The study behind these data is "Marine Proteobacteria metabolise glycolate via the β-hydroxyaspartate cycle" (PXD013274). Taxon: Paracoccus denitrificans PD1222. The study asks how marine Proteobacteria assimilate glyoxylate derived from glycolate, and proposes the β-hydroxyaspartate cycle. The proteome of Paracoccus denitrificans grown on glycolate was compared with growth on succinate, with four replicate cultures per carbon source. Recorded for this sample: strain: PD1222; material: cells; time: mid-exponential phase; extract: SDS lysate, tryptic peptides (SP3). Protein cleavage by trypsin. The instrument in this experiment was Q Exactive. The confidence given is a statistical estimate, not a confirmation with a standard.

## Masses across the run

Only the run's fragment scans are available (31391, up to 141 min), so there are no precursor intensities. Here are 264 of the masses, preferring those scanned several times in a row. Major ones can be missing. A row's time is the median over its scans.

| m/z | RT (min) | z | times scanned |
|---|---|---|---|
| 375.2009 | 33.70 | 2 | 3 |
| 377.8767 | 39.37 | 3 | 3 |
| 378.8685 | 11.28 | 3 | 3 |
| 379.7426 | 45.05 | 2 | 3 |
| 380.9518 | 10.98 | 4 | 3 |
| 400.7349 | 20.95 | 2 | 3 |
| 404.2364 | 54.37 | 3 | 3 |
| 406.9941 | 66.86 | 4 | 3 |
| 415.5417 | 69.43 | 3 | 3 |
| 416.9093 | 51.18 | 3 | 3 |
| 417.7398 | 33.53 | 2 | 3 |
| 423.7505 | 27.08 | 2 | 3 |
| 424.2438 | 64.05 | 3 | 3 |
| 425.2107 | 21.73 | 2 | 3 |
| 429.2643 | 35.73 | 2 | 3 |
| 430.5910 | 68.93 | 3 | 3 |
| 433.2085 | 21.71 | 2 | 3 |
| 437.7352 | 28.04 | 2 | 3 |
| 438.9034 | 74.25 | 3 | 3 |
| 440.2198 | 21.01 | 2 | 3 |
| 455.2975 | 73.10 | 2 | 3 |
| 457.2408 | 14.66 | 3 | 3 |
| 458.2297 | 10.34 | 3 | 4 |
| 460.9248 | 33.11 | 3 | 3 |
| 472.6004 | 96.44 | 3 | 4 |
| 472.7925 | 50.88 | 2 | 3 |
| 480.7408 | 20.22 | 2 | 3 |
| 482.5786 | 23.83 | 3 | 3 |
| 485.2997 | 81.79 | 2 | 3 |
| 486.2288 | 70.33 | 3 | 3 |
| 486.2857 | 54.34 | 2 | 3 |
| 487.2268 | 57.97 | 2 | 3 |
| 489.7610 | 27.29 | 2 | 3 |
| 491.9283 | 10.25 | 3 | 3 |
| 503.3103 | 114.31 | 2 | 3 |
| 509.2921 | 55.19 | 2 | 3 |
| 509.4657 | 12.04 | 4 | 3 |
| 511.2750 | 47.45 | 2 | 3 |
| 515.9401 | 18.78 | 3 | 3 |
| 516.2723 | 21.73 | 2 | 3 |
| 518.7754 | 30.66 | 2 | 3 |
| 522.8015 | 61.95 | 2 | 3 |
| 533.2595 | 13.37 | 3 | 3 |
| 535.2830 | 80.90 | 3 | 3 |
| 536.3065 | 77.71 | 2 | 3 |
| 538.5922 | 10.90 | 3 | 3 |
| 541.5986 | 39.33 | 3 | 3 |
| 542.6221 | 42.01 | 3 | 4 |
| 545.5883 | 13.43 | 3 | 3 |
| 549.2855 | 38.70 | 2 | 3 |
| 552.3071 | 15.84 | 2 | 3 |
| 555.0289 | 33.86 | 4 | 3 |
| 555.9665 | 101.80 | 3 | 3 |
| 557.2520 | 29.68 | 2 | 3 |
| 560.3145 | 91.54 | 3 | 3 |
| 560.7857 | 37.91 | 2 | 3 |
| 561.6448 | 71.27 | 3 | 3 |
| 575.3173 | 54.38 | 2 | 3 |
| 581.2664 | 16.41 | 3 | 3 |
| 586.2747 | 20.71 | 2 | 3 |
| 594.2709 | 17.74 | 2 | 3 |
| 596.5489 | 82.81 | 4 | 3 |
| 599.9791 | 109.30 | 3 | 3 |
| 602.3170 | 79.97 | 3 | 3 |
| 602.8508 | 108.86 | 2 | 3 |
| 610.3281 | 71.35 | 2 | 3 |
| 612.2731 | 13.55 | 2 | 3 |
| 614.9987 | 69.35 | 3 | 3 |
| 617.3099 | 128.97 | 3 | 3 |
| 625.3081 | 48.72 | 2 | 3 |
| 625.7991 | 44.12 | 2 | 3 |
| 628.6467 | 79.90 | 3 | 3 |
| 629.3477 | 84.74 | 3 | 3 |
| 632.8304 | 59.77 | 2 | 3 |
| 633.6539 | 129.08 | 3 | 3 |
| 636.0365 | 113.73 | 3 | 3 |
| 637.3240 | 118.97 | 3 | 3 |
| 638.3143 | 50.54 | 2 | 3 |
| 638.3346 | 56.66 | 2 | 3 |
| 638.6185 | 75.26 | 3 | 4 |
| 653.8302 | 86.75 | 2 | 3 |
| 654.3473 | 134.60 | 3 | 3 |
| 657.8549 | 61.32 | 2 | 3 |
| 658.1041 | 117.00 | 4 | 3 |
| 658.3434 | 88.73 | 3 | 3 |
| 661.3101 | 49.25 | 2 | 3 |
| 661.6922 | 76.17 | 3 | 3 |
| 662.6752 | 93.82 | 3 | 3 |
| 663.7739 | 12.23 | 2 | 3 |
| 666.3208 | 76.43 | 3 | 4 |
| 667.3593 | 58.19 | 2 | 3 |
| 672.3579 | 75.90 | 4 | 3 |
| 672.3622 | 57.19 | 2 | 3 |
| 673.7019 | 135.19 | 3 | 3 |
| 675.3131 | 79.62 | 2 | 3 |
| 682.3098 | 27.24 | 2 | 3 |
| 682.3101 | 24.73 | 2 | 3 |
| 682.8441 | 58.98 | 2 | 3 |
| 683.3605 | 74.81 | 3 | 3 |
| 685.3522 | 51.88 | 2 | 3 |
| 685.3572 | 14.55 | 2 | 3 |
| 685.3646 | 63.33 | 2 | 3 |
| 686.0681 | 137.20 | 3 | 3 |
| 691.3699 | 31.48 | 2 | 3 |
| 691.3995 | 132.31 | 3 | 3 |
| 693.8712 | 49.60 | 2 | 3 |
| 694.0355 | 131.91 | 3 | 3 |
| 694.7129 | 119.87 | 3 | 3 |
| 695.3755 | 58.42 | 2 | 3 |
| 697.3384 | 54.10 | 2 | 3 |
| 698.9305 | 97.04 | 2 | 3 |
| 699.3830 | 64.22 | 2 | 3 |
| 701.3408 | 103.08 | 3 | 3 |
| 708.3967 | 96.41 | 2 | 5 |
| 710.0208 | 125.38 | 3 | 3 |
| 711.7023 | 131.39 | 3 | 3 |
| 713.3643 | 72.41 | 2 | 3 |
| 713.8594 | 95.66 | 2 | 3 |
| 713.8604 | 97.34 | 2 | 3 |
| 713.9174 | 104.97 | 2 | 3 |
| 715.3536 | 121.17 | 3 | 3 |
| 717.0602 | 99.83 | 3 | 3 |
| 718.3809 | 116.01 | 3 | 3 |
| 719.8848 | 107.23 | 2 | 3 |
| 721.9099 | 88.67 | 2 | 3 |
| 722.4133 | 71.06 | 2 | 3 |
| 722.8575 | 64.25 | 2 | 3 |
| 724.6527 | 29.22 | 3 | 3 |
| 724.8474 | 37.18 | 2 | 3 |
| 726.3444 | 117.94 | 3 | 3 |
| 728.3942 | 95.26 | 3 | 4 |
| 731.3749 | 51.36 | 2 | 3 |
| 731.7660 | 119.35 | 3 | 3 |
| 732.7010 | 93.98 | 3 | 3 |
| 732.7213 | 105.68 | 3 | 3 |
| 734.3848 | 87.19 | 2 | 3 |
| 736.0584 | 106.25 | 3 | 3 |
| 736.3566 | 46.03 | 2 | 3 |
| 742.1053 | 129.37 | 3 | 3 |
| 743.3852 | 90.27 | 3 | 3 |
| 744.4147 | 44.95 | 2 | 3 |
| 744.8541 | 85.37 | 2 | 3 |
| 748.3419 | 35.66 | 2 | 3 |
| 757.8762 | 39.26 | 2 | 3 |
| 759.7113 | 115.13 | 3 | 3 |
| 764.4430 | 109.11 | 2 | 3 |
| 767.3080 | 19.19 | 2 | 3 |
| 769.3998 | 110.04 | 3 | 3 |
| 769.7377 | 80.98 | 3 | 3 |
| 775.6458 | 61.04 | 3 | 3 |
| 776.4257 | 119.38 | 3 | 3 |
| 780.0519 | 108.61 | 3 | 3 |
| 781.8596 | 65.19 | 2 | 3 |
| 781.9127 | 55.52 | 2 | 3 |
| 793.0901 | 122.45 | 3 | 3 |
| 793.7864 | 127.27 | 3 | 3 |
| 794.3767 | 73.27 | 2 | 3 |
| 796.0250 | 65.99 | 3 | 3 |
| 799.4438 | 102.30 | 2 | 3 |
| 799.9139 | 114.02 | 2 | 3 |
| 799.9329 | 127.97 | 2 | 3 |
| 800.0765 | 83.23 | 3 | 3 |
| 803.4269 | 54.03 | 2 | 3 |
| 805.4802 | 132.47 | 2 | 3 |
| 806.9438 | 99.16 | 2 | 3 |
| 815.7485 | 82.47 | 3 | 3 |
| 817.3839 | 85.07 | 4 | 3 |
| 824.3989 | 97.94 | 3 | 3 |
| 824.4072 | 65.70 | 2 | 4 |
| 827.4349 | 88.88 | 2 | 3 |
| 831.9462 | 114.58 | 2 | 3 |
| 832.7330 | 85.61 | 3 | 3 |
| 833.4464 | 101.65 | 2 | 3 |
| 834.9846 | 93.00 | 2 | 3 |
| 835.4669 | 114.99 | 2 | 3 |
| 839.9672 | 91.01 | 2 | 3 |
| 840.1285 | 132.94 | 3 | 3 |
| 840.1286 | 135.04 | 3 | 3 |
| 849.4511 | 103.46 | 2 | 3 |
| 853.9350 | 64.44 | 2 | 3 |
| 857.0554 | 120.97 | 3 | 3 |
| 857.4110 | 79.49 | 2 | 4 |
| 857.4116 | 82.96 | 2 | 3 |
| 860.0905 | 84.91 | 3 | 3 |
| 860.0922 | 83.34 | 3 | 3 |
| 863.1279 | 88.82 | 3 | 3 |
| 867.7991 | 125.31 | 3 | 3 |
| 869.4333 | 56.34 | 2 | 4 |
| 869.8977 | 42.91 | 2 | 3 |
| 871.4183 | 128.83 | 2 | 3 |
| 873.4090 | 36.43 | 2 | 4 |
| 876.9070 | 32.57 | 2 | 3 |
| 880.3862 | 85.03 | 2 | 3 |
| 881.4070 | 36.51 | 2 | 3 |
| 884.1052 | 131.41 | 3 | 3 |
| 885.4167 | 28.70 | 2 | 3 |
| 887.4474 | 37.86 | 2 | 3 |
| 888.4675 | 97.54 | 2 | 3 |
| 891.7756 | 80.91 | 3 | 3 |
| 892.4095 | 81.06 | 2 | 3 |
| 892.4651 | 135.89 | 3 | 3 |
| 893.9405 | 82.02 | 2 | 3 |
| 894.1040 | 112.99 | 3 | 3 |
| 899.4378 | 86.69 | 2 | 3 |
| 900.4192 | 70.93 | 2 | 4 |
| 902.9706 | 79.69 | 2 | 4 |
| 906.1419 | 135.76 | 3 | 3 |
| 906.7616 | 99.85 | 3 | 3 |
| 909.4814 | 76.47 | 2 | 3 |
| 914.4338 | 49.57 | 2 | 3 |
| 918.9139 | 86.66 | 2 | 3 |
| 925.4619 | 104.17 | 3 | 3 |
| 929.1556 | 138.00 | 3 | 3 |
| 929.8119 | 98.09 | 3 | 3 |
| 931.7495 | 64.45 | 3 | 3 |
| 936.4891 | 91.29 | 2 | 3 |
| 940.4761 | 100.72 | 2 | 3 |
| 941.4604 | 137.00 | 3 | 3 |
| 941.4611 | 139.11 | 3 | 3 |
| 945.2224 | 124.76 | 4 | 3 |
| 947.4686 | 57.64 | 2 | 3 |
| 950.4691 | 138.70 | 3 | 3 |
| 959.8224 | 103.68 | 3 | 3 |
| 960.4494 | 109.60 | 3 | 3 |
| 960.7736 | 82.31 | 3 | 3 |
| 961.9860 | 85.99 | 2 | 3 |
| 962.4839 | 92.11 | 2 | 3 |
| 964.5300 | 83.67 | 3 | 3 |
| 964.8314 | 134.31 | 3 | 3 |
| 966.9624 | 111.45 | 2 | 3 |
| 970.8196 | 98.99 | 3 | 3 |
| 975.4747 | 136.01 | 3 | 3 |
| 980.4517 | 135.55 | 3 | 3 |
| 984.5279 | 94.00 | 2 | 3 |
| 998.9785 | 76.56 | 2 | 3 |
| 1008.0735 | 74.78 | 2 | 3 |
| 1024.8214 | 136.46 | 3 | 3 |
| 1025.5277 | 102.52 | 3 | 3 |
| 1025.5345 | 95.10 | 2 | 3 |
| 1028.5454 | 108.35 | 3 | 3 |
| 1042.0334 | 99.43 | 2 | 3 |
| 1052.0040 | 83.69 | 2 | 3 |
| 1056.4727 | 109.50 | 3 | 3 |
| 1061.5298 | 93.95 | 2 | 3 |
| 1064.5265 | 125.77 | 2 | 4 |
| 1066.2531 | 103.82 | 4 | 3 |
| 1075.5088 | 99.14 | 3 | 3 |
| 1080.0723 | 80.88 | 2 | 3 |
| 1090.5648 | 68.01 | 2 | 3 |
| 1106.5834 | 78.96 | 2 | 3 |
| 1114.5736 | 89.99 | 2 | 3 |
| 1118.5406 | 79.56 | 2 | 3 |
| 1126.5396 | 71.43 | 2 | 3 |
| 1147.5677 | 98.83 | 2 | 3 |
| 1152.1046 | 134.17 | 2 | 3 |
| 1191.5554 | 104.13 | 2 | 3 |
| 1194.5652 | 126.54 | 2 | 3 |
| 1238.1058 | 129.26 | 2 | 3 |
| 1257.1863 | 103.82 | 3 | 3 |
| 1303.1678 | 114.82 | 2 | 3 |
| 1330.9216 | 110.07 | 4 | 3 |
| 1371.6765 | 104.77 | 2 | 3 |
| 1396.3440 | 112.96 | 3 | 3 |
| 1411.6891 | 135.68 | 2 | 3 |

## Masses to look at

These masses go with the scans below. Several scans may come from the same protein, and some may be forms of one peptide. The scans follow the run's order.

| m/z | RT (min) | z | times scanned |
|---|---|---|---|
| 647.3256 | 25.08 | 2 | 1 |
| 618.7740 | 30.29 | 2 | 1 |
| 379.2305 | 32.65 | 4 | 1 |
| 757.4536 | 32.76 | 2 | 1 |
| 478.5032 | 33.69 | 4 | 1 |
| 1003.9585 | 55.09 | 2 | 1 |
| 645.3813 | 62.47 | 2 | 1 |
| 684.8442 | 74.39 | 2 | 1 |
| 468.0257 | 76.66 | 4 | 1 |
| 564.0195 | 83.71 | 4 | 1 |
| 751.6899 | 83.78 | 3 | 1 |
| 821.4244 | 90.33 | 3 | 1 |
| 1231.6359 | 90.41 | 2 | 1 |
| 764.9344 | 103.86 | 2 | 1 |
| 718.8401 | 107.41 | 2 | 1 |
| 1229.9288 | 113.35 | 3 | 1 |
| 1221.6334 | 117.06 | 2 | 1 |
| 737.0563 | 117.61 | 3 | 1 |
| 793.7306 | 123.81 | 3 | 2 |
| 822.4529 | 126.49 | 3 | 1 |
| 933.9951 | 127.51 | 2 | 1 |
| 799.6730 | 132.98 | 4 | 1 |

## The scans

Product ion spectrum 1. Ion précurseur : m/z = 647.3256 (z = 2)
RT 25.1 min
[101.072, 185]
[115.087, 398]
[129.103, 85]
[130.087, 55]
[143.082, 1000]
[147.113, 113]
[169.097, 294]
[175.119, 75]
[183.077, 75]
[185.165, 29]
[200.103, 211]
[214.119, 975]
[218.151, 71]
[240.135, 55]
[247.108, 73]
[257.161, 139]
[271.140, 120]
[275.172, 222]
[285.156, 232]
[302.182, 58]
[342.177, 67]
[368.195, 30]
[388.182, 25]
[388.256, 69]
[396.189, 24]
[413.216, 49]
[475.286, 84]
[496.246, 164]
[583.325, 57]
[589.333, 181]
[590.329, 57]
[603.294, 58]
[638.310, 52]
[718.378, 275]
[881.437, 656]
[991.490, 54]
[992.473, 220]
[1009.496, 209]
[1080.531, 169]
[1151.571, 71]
First choice: AAAAQYENSLGAK - 99%
Fragment annotation:
101.072	imm. Q
115.087	a2
129.103	y1-H2O
130.087	y1-NH3
143.082	b2
147.113	y1
200.103	internal AQ
214.119	b3
218.151	y2
257.161	y3-H2O
271.140	internal AAQ
275.172	y3
285.156	b4
342.177	internal AAAQ
388.256	y4
396.189	b5-NH3
413.216	b5
475.286	y5
496.246	y9-H2O²⁺
589.333	y6
603.294	y12-NH3²⁺
718.378	y7
881.437	y8
991.490	y9-H2O
992.473	y9-NH3
1009.496	y9
1080.531	y10
1151.571	y11

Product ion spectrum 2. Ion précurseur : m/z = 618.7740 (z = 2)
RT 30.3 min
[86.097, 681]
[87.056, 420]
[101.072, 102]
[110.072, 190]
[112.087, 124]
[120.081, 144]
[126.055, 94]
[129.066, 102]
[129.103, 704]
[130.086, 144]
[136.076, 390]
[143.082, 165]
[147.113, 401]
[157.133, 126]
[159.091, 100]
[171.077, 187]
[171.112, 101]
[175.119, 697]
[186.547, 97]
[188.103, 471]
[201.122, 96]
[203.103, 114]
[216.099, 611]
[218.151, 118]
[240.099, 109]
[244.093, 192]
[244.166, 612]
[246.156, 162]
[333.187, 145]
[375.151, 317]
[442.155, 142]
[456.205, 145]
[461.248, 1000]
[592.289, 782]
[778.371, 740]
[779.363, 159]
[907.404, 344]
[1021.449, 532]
First choice: NTNEWMGASAR - 99%
Fragment annotation:
87.056	a1
101.072	internal GA-CO
112.087	imm. R-NH3
129.066	internal GA
159.091	imm. W
175.119	y1
188.103	a2
216.099	b2
244.093	internal NE
246.156	y2
333.187	y3
375.151	internal WMG
442.155	b4-NH3
461.248	y5
592.289	y6
778.371	y7
907.404	y8
1021.449	y9

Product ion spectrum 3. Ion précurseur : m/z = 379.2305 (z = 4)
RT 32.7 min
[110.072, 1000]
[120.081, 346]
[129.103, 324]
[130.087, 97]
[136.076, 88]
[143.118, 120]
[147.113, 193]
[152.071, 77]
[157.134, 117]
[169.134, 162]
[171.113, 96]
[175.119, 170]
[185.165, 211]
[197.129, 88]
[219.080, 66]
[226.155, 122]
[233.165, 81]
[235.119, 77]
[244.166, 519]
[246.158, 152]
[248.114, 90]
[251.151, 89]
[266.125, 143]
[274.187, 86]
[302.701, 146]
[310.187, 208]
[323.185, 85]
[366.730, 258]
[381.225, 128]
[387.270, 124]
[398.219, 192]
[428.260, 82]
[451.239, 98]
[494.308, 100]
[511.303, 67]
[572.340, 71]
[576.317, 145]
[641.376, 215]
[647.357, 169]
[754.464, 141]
First choice: IGAHGKPVLFLHPK - 99%
Fragment annotation:
110.072	imm. H
120.081	imm. F
129.103	y1-H2O
130.087	y1-NH3
143.118	a2
147.113	y1
169.134	internal PV-CO
171.113	b2
197.129	internal PV
226.155	y2-H2O
235.119	internal HP
244.166	y2
251.151	internal LH
266.125	internal GAH
323.185	internal HGK
381.225	y3
398.219	internal FLH
428.260	b9-H2O²⁺
494.308	y4
511.303	internal LFLH
641.376	y5
754.464	y6

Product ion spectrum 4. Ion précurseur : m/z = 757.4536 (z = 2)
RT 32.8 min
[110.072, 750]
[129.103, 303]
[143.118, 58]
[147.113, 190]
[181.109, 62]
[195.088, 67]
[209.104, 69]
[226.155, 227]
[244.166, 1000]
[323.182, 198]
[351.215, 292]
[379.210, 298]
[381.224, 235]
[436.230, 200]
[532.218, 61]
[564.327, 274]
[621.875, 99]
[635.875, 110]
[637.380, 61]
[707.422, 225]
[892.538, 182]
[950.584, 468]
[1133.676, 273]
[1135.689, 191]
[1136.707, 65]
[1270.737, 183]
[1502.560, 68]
Same neutral mass as scan 3, at another charge and at about the same time. The peaks in common include that scan's y1, y2 and y3.
First choice: IGAHGKPVLFLHPK - 90%
Fragment annotation:
110.072	imm. H
129.103	y1-H2O
143.118	a2
147.113	y1
181.109	internal AH-CO
195.088	internal HG
209.104	internal AH
226.155	y2-H2O
244.166	y2
323.182	internal HGK
351.215	a4
379.210	b4
381.224	y3
436.230	b5
564.327	b6
635.875	b12²⁺
707.422	internal PVLFLH
950.584	y8
1133.676	b11
1135.689	y10
1270.737	b12

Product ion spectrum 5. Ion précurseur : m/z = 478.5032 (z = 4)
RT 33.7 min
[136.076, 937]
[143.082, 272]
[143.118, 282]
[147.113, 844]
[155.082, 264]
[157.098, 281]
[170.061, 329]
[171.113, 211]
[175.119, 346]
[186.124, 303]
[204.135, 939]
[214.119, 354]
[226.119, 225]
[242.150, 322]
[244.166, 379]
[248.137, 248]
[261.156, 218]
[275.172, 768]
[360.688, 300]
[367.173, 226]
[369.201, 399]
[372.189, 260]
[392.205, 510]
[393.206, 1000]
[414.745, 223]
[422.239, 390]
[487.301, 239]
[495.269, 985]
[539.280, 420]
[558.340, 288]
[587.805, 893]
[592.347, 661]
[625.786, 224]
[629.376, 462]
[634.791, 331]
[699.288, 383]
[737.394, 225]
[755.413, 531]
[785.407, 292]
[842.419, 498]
First choice: KTQHLEPGAGHYGIFAGK - 99%
Fragment annotation:
136.076	imm. Y
143.118	internal GI-CO
147.113	y1
155.082	internal PG
171.113	internal GI
186.124	y2-H2O
204.135	y2
226.119	internal PGA
248.137	b4²⁺
275.172	y3
360.688	b6-NH3²⁺
367.173	internal TQH
369.201	b6²⁺
392.205	y12³⁺
422.239	y4
495.269	b4
539.280	y11²⁺
587.805	y12²⁺
592.347	y6
737.394	b6
755.413	y7

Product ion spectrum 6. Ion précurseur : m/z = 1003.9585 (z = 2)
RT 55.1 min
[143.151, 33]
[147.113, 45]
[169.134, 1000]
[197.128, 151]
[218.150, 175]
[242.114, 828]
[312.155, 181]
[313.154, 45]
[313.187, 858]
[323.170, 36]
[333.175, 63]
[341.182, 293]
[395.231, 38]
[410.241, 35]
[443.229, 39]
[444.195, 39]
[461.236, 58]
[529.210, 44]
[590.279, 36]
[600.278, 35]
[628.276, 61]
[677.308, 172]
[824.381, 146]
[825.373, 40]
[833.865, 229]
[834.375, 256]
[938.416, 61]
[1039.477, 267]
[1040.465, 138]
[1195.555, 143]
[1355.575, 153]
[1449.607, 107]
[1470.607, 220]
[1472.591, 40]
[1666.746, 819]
First choice: SGPVPVDC[+57.0215]GVTNFSEQDAK - 99%
Fragment annotation:
147.113	y1
169.134	internal PV-CO
197.128	internal PV
218.150	y2
242.114	b3
312.155	internal PVD
313.187	a4
323.170	b4-H2O
333.175	y3
341.182	b4
443.229	y4-H2O
461.236	y4
529.210	internal PVDC[+57.0215]G
590.279	y5
628.276	internal PVDC[+57.0215]GV
677.308	y6
824.381	y7
825.373	y15-NH3²⁺
833.865	y15²⁺
938.416	y8
1039.477	y9
1195.555	y11
1355.575	y12
1470.607	y13
1666.746	y15

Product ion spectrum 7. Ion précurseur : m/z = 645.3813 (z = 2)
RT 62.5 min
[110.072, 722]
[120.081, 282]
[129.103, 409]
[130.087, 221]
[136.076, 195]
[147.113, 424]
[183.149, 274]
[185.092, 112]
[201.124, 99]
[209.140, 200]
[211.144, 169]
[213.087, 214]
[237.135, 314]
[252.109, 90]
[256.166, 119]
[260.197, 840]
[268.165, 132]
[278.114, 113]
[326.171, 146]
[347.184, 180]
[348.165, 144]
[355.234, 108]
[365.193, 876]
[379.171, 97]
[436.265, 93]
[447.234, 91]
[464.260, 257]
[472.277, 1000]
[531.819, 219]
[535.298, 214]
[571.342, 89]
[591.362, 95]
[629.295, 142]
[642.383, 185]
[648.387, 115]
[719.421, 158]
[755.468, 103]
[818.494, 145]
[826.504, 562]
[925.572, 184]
First choice: LNHVAIAVPDLK - 99%
Fragment annotation:
110.072	imm. H
129.103	y1-H2O
130.087	y1-NH3
147.113	y1
185.092	internal PD-CO
209.140	internal HV-CO
213.087	internal PD
237.135	internal HV
252.109	internal NH
256.166	internal AIA
260.197	y2
268.165	internal AVP
326.171	internal PDL
347.184	b3-H2O
348.165	b3-NH3
355.234	internal VAIA
365.193	b3
436.265	a4
447.234	b4-NH3
464.260	b4
472.277	y4
531.819	y10²⁺
535.298	b5
571.342	y5
642.383	y6
648.387	b6
719.421	b7
755.468	y7
818.494	b8
826.504	y8
925.572	y9

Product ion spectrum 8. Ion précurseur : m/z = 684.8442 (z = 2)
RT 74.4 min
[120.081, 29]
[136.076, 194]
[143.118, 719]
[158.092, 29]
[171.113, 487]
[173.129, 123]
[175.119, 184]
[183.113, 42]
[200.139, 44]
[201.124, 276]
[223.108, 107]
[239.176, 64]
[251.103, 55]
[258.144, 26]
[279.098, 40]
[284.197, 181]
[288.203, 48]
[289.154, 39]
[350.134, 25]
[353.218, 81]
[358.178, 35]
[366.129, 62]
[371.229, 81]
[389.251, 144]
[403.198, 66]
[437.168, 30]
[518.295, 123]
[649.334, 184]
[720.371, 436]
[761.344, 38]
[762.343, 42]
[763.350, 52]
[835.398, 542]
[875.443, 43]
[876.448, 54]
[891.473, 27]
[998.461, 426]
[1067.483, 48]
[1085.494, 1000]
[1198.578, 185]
First choice: GIISYDAMETIR - 99%
Fragment annotation:
136.076	imm. Y
143.118	a2
158.092	y1-NH3
171.113	b2
173.129	internal IS-CO
175.119	y1
183.113	internal IS-H2O
201.124	internal IS
223.108	internal SY-CO
251.103	internal SY
279.098	internal YD
284.197	b3
288.203	y2
350.134	internal YDA
353.218	b4-H2O
366.129	internal SYD
371.229	b4
389.251	y3
437.168	internal SYDA
518.295	y4
649.334	y5
720.371	y6
835.398	y7
998.461	y8
1067.483	y9-H2O
1085.494	y9
1198.578	y10

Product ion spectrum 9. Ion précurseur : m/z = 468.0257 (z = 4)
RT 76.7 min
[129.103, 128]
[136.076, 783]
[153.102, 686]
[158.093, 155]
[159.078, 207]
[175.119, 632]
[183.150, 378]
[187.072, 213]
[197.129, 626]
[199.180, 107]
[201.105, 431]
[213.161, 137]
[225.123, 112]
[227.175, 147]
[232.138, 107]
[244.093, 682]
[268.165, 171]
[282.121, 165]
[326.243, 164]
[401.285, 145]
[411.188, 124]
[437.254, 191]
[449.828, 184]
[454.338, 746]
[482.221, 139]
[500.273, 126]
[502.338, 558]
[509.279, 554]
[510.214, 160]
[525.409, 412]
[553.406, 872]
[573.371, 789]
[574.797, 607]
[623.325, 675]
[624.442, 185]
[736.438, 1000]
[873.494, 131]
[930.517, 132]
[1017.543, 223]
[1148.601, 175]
First choice: KVLLVAPMSGHYATLLR - 99%
Fragment annotation:
136.076	imm. Y
158.093	y1-NH3
175.119	y1
199.180	internal LL-CO
213.161	internal VL
227.175	internal LL
268.165	internal VAP
282.121	internal SGH
326.243	internal VLL
401.285	y3
437.254	y7²⁺
454.338	b4
500.273	y9-H2O²⁺
502.338	y4
509.279	y9²⁺
510.214	internal PMSGH
525.409	a5
553.406	b5
573.371	y5
574.797	y10²⁺
623.325	y11²⁺
624.442	b6
736.438	y6
873.494	y7
930.517	y8
1017.543	y9
1148.601	y10

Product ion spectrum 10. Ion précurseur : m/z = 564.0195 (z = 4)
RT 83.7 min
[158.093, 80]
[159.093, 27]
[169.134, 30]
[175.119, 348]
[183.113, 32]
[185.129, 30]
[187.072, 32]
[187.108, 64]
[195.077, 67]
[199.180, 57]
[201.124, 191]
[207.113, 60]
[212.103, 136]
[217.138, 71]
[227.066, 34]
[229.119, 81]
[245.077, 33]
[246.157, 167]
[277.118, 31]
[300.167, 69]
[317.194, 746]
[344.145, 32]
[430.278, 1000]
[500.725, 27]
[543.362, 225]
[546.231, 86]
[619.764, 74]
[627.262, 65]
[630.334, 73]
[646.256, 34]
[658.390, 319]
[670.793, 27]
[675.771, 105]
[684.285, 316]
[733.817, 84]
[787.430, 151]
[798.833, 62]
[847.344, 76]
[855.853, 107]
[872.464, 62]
First choice: NPSGGIHHMC[+57.0215]FEVEDILAAR - 99%
Fragment annotation:
158.093	y1-NH3
175.119	y1
185.129	internal LA
195.077	b2-NH3
201.124	internal EV-CO
212.103	b2
227.066	internal ED-H2O
229.119	internal EV
245.077	internal ED
246.157	y2
277.118	internal FE
300.167	y3-NH3
317.194	y3
344.145	internal VED
430.278	y4
543.362	y5
546.231	b10²⁺
619.764	b11²⁺
658.390	y6
675.771	b12-NH3²⁺
684.285	b12²⁺
733.817	b13²⁺
787.430	y7
847.344	b15-NH3²⁺
855.853	b15²⁺

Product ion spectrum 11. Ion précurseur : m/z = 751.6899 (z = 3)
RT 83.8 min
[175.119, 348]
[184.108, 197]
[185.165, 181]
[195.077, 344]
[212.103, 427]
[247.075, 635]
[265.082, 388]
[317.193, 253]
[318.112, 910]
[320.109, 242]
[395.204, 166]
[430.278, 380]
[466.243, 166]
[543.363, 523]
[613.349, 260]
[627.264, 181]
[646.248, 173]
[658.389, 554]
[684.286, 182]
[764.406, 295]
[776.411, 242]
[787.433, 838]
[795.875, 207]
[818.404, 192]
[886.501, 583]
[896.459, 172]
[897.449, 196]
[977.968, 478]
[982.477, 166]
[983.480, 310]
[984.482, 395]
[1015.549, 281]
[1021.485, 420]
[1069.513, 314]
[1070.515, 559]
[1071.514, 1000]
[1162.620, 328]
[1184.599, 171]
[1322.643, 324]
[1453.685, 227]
Same neutral mass as scan 10, in a different charge state and at about the same time. Recurring here: scan 10's b2, b12²⁺, y1, y3, y4, y5, y6 and y7.
First choice: NPSGGIHHMC[+57.0215]FEVEDILAAR - 99%
Fragment annotation:
175.119	y1
184.108	a2
195.077	b2-NH3
212.103	b2
317.193	y3
430.278	y4
543.363	y5
658.389	y6
684.286	b12²⁺
787.433	y7
795.875	y13²⁺
886.501	y8
977.968	y17²⁺
1015.549	y9
1021.485	y18²⁺
1162.620	y10
1322.643	y11
1453.685	y12
Probably mixed in: MDALSSMANIAGYR, charge 2, m/z 750.35; its peaks: b2 247.075, b3 318.112, y3 395.204, y4 466.243, y7 764.406, y9 982.477, y10 1069.513

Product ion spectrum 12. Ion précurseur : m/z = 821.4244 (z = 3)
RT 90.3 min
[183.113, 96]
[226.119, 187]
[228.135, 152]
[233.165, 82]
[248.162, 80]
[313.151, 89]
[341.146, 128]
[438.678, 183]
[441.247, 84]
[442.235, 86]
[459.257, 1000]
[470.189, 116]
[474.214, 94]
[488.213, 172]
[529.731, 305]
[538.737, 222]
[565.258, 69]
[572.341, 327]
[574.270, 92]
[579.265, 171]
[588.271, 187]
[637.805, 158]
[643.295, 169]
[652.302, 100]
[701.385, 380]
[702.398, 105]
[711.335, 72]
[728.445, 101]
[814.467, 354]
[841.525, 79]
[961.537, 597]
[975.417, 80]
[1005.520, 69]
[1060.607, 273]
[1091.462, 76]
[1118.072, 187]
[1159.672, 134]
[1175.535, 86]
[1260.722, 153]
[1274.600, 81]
First choice: VGAPQDEPDHGVTVVFIELPNTK - 99%
Fragment annotation:
226.119	internal PQ
228.135	b3
248.162	y2
313.151	internal PNT
341.146	internal PQD
441.247	y4-H2O
442.235	y4-NH3
459.257	y4
470.189	internal PQDE
572.341	y5
643.295	b13-H2O²⁺
652.302	b13²⁺
701.385	y6
814.467	y7
961.537	y8
1005.520	y18²⁺
1060.607	y9
1118.072	y20²⁺
1159.672	y10
1260.722	y11

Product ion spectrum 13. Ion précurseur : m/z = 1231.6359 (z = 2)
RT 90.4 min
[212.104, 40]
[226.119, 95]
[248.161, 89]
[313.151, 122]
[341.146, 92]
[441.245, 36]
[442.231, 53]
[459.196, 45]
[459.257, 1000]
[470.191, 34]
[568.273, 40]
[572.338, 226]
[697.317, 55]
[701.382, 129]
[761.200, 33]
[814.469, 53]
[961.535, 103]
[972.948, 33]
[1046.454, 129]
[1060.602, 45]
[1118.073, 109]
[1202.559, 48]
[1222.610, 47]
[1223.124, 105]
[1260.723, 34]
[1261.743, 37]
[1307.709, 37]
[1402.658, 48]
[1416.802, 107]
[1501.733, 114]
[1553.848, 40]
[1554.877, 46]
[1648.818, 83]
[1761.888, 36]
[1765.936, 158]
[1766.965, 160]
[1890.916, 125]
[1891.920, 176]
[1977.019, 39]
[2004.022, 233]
The same neutral mass as scan 12, at another charge and at about the same time. Recurring here: scan 12's y4, y5, y6, y7, y8, y9, y11 and y20²⁺.
First choice: VGAPQDEPDHGVTVVFIELPNTK - 99%
Fragment annotation:
212.104	internal PN
226.119	internal PQ
248.161	y2
313.151	internal PNT
341.146	internal PQD
441.245	y4-H2O
442.231	y4-NH3
459.257	y4
470.191	internal PQDE
568.273	b6
572.338	y5
697.317	b7
701.382	y6
814.469	y7
961.535	y8
1046.454	b10
1060.602	y9
1118.073	y20²⁺
1202.559	b12
1222.610	precursor-H2O²⁺
1223.124	precursor-NH3²⁺
1260.723	y11
1402.658	b14
1416.802	y13
1501.733	b15
1553.848	y14
1648.818	b16
1761.888	b17
1765.936	y16
1890.916	b18
1891.920	b18 M+1
2004.022	b19

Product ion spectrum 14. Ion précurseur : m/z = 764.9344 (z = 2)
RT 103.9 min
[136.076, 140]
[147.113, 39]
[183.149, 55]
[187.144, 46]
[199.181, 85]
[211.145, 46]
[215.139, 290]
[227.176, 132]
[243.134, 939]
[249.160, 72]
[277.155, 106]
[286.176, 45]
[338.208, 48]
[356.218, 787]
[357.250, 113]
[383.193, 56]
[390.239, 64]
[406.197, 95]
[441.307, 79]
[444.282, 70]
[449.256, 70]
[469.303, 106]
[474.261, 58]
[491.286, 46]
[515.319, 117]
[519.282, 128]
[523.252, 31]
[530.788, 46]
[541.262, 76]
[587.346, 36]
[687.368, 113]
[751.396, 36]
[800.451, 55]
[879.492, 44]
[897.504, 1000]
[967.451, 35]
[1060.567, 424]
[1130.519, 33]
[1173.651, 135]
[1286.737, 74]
First choice: IELLYPLGDASPIK - 99%
Fragment annotation:
136.076	imm. Y
147.113	y1
183.149	internal PL-CO
199.181	internal LL-CO
211.145	internal PL
215.139	a2
227.176	internal LL
243.134	b2
249.160	internal LY-CO
277.155	internal LY
338.208	b3-H2O
356.218	b3
357.250	y3
383.193	internal PLGD
390.239	internal LLY
441.307	a4
444.282	y4
449.256	y9²⁺
469.303	b4
515.319	y5
519.282	internal ELLY
530.788	y10²⁺
541.262	internal PLGDAS
687.368	y7
800.451	y8
879.492	y9-H2O
897.504	y9
1060.567	y10
1173.651	y11
1286.737	y12

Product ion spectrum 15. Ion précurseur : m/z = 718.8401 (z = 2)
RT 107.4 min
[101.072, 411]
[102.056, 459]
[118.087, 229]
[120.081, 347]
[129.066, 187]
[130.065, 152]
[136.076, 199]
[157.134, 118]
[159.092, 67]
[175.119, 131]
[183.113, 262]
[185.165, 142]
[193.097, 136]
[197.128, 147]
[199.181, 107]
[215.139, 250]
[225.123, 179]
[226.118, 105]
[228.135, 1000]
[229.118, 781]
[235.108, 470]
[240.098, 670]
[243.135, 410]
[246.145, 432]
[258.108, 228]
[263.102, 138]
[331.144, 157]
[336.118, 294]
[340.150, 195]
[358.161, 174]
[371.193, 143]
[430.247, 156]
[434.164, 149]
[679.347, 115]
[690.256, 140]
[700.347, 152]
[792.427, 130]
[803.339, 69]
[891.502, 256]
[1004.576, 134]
First choice: DFNGC[+57.0215]LIELEQV - 90%
Fragment annotation:
101.072	imm. Q
102.056	imm. E
118.087	y1
120.081	imm. F
228.135	y2-H2O
229.118	y2-NH3
235.108	a2
246.145	y2
263.102	b2
331.144	internal GC[+57.0215]L
358.161	y3-NH3
371.193	internal LEQ
434.164	b4
690.256	b6-NH3
803.339	b7-NH3

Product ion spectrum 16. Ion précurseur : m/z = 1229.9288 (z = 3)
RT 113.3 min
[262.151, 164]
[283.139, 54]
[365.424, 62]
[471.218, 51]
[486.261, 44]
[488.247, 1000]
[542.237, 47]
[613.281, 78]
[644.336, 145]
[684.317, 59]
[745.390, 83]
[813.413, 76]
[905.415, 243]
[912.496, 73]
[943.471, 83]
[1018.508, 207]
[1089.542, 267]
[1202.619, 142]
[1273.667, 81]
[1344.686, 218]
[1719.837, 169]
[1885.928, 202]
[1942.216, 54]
First choice: ITDVAVMTVEGANDDISAPGQC[+57.0215]VAALALC[+57.0215]TGVPESR - 90%
Fragment annotation:
262.151	y2
283.139	internal PGQ
471.218	y4-NH3
488.247	y4
542.237	internal PGQC[+57.0215]V
613.281	internal PGQC[+57.0215]VA
644.336	y6
745.390	y7
813.413	b8-H2O
905.415	y8
912.496	b9-H2O
943.471	y18²⁺
1018.508	y9
1089.542	y10
1202.619	y11
1273.667	y12
1344.686	y13
1885.928	y18

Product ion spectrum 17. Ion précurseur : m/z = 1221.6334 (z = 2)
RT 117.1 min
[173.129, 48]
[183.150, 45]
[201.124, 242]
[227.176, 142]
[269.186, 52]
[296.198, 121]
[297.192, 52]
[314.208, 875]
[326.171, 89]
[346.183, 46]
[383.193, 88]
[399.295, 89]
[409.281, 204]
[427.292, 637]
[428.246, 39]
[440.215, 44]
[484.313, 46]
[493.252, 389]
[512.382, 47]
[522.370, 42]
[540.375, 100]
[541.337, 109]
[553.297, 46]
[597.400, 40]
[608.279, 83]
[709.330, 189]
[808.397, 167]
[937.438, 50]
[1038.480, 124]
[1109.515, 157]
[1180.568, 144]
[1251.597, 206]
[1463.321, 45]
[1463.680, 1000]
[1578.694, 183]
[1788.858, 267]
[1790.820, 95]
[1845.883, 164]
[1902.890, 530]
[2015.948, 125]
First choice: SLILIGGPIDPDAAATEVTDFGNR - 99%
Fragment annotation:
173.129	a2
201.124	b2
227.176	internal LI
296.198	b3-H2O
314.208	b3
326.171	internal PID
346.183	y3
383.193	internal GPID
399.295	a4
409.281	b4-H2O
427.292	b4
493.252	y4
512.382	a5
522.370	b5-H2O
540.375	b5
597.400	b6
608.279	y5
709.330	y6
808.397	y7
937.438	y8
1038.480	y9
1109.515	y10
1180.568	y11
1251.597	y12
1463.680	y14
1578.694	y15
1788.858	y17
1845.883	y18
1902.890	y19
2015.948	y20

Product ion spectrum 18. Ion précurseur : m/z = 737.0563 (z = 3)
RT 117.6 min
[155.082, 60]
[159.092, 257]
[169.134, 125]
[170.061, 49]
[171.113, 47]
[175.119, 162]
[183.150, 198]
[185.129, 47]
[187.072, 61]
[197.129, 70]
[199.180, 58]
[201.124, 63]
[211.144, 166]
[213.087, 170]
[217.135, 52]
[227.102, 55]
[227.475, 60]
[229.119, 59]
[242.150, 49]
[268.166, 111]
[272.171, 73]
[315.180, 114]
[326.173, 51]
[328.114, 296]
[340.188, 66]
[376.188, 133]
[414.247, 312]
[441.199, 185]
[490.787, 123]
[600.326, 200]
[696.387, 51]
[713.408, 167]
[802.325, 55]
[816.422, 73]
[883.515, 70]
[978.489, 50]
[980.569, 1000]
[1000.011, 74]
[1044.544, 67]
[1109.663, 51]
First choice: LPDDLETMWKPGLLWPAAR - 99%
Fragment annotation:
155.082	internal PG
159.092	imm. W
171.113	internal GL
175.119	y1
183.150	a2
201.124	internal DL-CO
211.144	b2
213.087	internal PD
229.119	internal DL
268.166	internal PGL
315.180	internal WK
326.173	b3
328.114	internal PDD
414.247	y4
441.199	b4
490.787	y9²⁺
600.326	y5
696.387	y6-NH3
713.408	y6
883.515	y8
980.569	y9
1000.011	y17²⁺

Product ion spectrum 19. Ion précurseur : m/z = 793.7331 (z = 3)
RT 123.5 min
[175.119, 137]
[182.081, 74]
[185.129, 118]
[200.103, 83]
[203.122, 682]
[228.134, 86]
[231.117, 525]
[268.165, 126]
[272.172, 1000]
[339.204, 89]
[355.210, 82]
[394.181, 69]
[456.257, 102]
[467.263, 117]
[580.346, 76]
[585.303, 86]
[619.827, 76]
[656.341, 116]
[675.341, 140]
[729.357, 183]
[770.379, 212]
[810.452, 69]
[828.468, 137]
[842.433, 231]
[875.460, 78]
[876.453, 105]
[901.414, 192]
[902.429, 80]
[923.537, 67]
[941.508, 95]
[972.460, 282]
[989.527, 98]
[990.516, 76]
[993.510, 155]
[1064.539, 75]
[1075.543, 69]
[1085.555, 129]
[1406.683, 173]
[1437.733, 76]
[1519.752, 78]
First choice: MVYPGLAQLSSFIAMNAETHAK - 99%
Fragment annotation:
200.103	internal AQ
203.122	a2
231.117	b2
268.165	internal PGL
339.204	internal PGLA
355.210	y3
394.181	b3
456.257	y4
467.263	internal PGLAQ
580.346	internal PGLAQL
585.303	y5
656.341	y6
770.379	y7
842.433	b8-H2O
901.414	y8
972.460	y9
993.510	y19²⁺
1085.555	y10
1406.683	y13
1519.752	y14
Probably mixed in: ALLFDHILEEGAGAVINIDDPR, charge 3, m/z 793.42; its peaks: y1 175.119, b2 185.129, y2 272.172, y6 729.357, b7 810.452, b8 923.537, y8 941.508, b14 1437.733

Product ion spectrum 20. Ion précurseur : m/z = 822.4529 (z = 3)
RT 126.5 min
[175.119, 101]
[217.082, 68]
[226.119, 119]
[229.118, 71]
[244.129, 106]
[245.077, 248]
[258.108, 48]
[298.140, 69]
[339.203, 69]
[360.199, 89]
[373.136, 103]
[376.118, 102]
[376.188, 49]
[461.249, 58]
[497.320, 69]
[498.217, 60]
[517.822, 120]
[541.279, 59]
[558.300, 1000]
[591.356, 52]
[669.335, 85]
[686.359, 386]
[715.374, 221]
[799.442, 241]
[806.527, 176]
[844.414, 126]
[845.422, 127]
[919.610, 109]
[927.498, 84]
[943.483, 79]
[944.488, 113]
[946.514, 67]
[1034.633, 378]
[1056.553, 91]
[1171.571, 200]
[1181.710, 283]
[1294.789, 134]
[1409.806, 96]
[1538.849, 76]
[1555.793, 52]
First choice: LNIRPLVLDFIDEQLQPTGQR - 99%
Fragment annotation:
175.119	y1
217.082	internal DE-CO
226.119	internal QP
229.118	internal LD
245.077	internal DE
258.108	internal EQ
339.203	internal LQP
360.199	y3
373.136	internal DEQ
376.188	internal LDF
461.249	y4
497.320	b4
517.822	b9²⁺
558.300	y5
591.356	b10²⁺
669.335	y6-NH3
686.359	y6
799.442	y7
806.527	b7
919.610	b8
927.498	y8
1034.633	b9
1056.553	y9
1171.571	y10
1181.710	b10
1294.789	b11
1409.806	b12
1538.849	b13
Probably mixed in: AATLPAASLLPEAAELVEPAEAATR, charge 3, m/z 821.44; its peaks: b3 244.129, y7 715.374, y8 844.414, y9 943.483

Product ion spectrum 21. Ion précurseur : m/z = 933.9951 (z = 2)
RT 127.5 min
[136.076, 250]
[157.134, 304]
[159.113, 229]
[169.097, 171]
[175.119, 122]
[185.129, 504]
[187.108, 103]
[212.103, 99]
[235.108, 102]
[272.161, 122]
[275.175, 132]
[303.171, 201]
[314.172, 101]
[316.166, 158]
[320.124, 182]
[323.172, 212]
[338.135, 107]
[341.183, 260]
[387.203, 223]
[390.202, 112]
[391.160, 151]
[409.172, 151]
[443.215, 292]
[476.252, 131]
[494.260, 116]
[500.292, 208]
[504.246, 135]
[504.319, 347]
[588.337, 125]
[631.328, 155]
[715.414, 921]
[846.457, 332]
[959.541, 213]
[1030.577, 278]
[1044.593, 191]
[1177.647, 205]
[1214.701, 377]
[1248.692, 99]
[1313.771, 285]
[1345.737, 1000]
First choice: ALSSYPAFALMPNPLFK - 99%
Fragment annotation:
136.076	imm. Y
157.134	a2
169.097	internal PA
185.129	b2
212.103	internal PN
272.161	b3
316.166	internal PAF
320.124	internal SSY-H2O
338.135	internal SSY
341.183	b4-H2O
387.203	internal PAFA
504.246	b5-H2O
504.319	y4
631.328	internal PAFALM
715.414	y6
846.457	y7
959.541	y8
1030.577	y9
1177.647	y10
1248.692	y11
1345.737	y12

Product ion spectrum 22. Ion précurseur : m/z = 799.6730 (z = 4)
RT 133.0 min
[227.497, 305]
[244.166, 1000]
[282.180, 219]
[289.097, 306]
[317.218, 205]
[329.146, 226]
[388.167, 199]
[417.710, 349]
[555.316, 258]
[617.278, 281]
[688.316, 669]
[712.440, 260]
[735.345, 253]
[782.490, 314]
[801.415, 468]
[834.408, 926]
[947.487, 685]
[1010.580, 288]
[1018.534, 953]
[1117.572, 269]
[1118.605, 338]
First choice: HLGPDTNVIAVC[+57.0215]QPAPLALAATALLAEEDPK - 60%
Fragment annotation:
244.166	y2
282.180	internal APL
289.097	internal C[+57.0215]Q
388.167	internal VC[+57.0215]Q
417.710	b8²⁺
617.278	y5
688.316	y6
735.345	b7
834.408	b8
947.487	b9
1018.534	b10

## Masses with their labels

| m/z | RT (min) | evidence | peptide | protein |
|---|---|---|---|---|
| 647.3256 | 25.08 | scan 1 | AAAAQYENSLGAK | methylmalonyl-CoA epimerase (A1B426) |
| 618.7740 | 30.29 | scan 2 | NTNEWMGASAR | Polyhydroxyalkanoate depolymerase, intracellular (A1B0M4) |
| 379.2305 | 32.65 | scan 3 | IGAHGKPVLFLHPK | methylmalonyl-CoA epimerase (A1B426) |
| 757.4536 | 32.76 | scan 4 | IGAHGKPVLFLHPK | methylmalonyl-CoA epimerase (A1B426) |
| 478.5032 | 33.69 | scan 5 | KTQHLEPGAGHYGIFAGK | Polyhydroxyalkanoate depolymerase, intracellular (A1B0M4) |
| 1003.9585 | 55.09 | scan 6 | SGPVPVDC[+57.0215]GVTNFSEQDAK | Polyhydroxyalkanoate depolymerase, intracellular (A1B0M4) |
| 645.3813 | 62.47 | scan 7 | LNHVAIAVPDLK | methylmalonyl-CoA epimerase (A1B426) |
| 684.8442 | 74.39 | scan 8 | GIISYDAMETIR | Polyhydroxyalkanoate depolymerase, intracellular (A1B0M4) |
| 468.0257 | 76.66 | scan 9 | KVLLVAPMSGHYATLLR | Polyhydroxyalkanoate depolymerase, intracellular (A1B0M4) |
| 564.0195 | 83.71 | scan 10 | NPSGGIHHMC[+57.0215]FEVEDILAAR | methylmalonyl-CoA epimerase (A1B426) |
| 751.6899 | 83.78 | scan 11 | NPSGGIHHMC[+57.0215]FEVEDILAAR | methylmalonyl-CoA epimerase (A1B426) |
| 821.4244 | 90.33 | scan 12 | VGAPQDEPDHGVTVVFIELPNTK | methylmalonyl-CoA epimerase (A1B426) |
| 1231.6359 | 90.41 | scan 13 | VGAPQDEPDHGVTVVFIELPNTK | methylmalonyl-CoA epimerase (A1B426) |
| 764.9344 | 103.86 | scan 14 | IELLYPLGDASPIK | methylmalonyl-CoA epimerase (A1B426) |
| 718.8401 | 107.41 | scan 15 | DFNGC[+57.0215]LIELEQV | methylmalonyl-CoA epimerase (A1B426) |
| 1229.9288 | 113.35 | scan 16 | ITDVAVMTVEGANDDISAPGQC[+57.0215]VAALALC[+57.0215]TGVPESR | Polyhydroxyalkanoate depolymerase, intracellular (A1B0M4) |
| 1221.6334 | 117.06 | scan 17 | SLILIGGPIDPDAAATEVTDFGNR | Polyhydroxyalkanoate depolymerase, intracellular (A1B0M4) |
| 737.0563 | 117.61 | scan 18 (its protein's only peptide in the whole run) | LPDDLETMWKPGLLWPAAR | SGNH/GDSL hydrolase family protein (A1AYT3) (rests on one peptide) |
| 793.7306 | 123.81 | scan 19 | MVYPGLAQLSSFIAMNAETHAK | Polyhydroxyalkanoate depolymerase, intracellular (A1B0M4) |
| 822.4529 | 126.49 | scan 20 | LNIRPLVLDFIDEQLQPTGQR | Polyhydroxyalkanoate depolymerase, intracellular (A1B0M4) |
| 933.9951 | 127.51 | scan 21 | ALSSYPAFALMPNPLFK | Polyhydroxyalkanoate depolymerase, intracellular (A1B0M4) |
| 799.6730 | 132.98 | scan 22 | HLGPDTNVIAVC[+57.0215]QPAPLALAATALLAEEDPK (uncertain) | Polyhydroxyalkanoate depolymerase, intracellular (A1B0M4), if the peptide is right |

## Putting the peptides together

- Scans 1, 3, 4, 7, 10, 11, 12, 13, 14 and 15: 7 peptides of methylmalonyl-CoA epimerase (Pden_2178, A1B426). These scans cover residues 5-66, 72-91 and 109-134 of its 134 residues.
- Scans 2, 5, 6, 8, 9, 16, 17, 19, 20 and 21: 10 peptides of Polyhydroxyalkanoate depolymerase, intracellular (Pden_0957, A1B0M4). These scans cover residues 9-48, 112-128, 208-231, 255-276, 344-397, 401-421 and 426-444 of its 447 residues. Scan 22 may belong here too.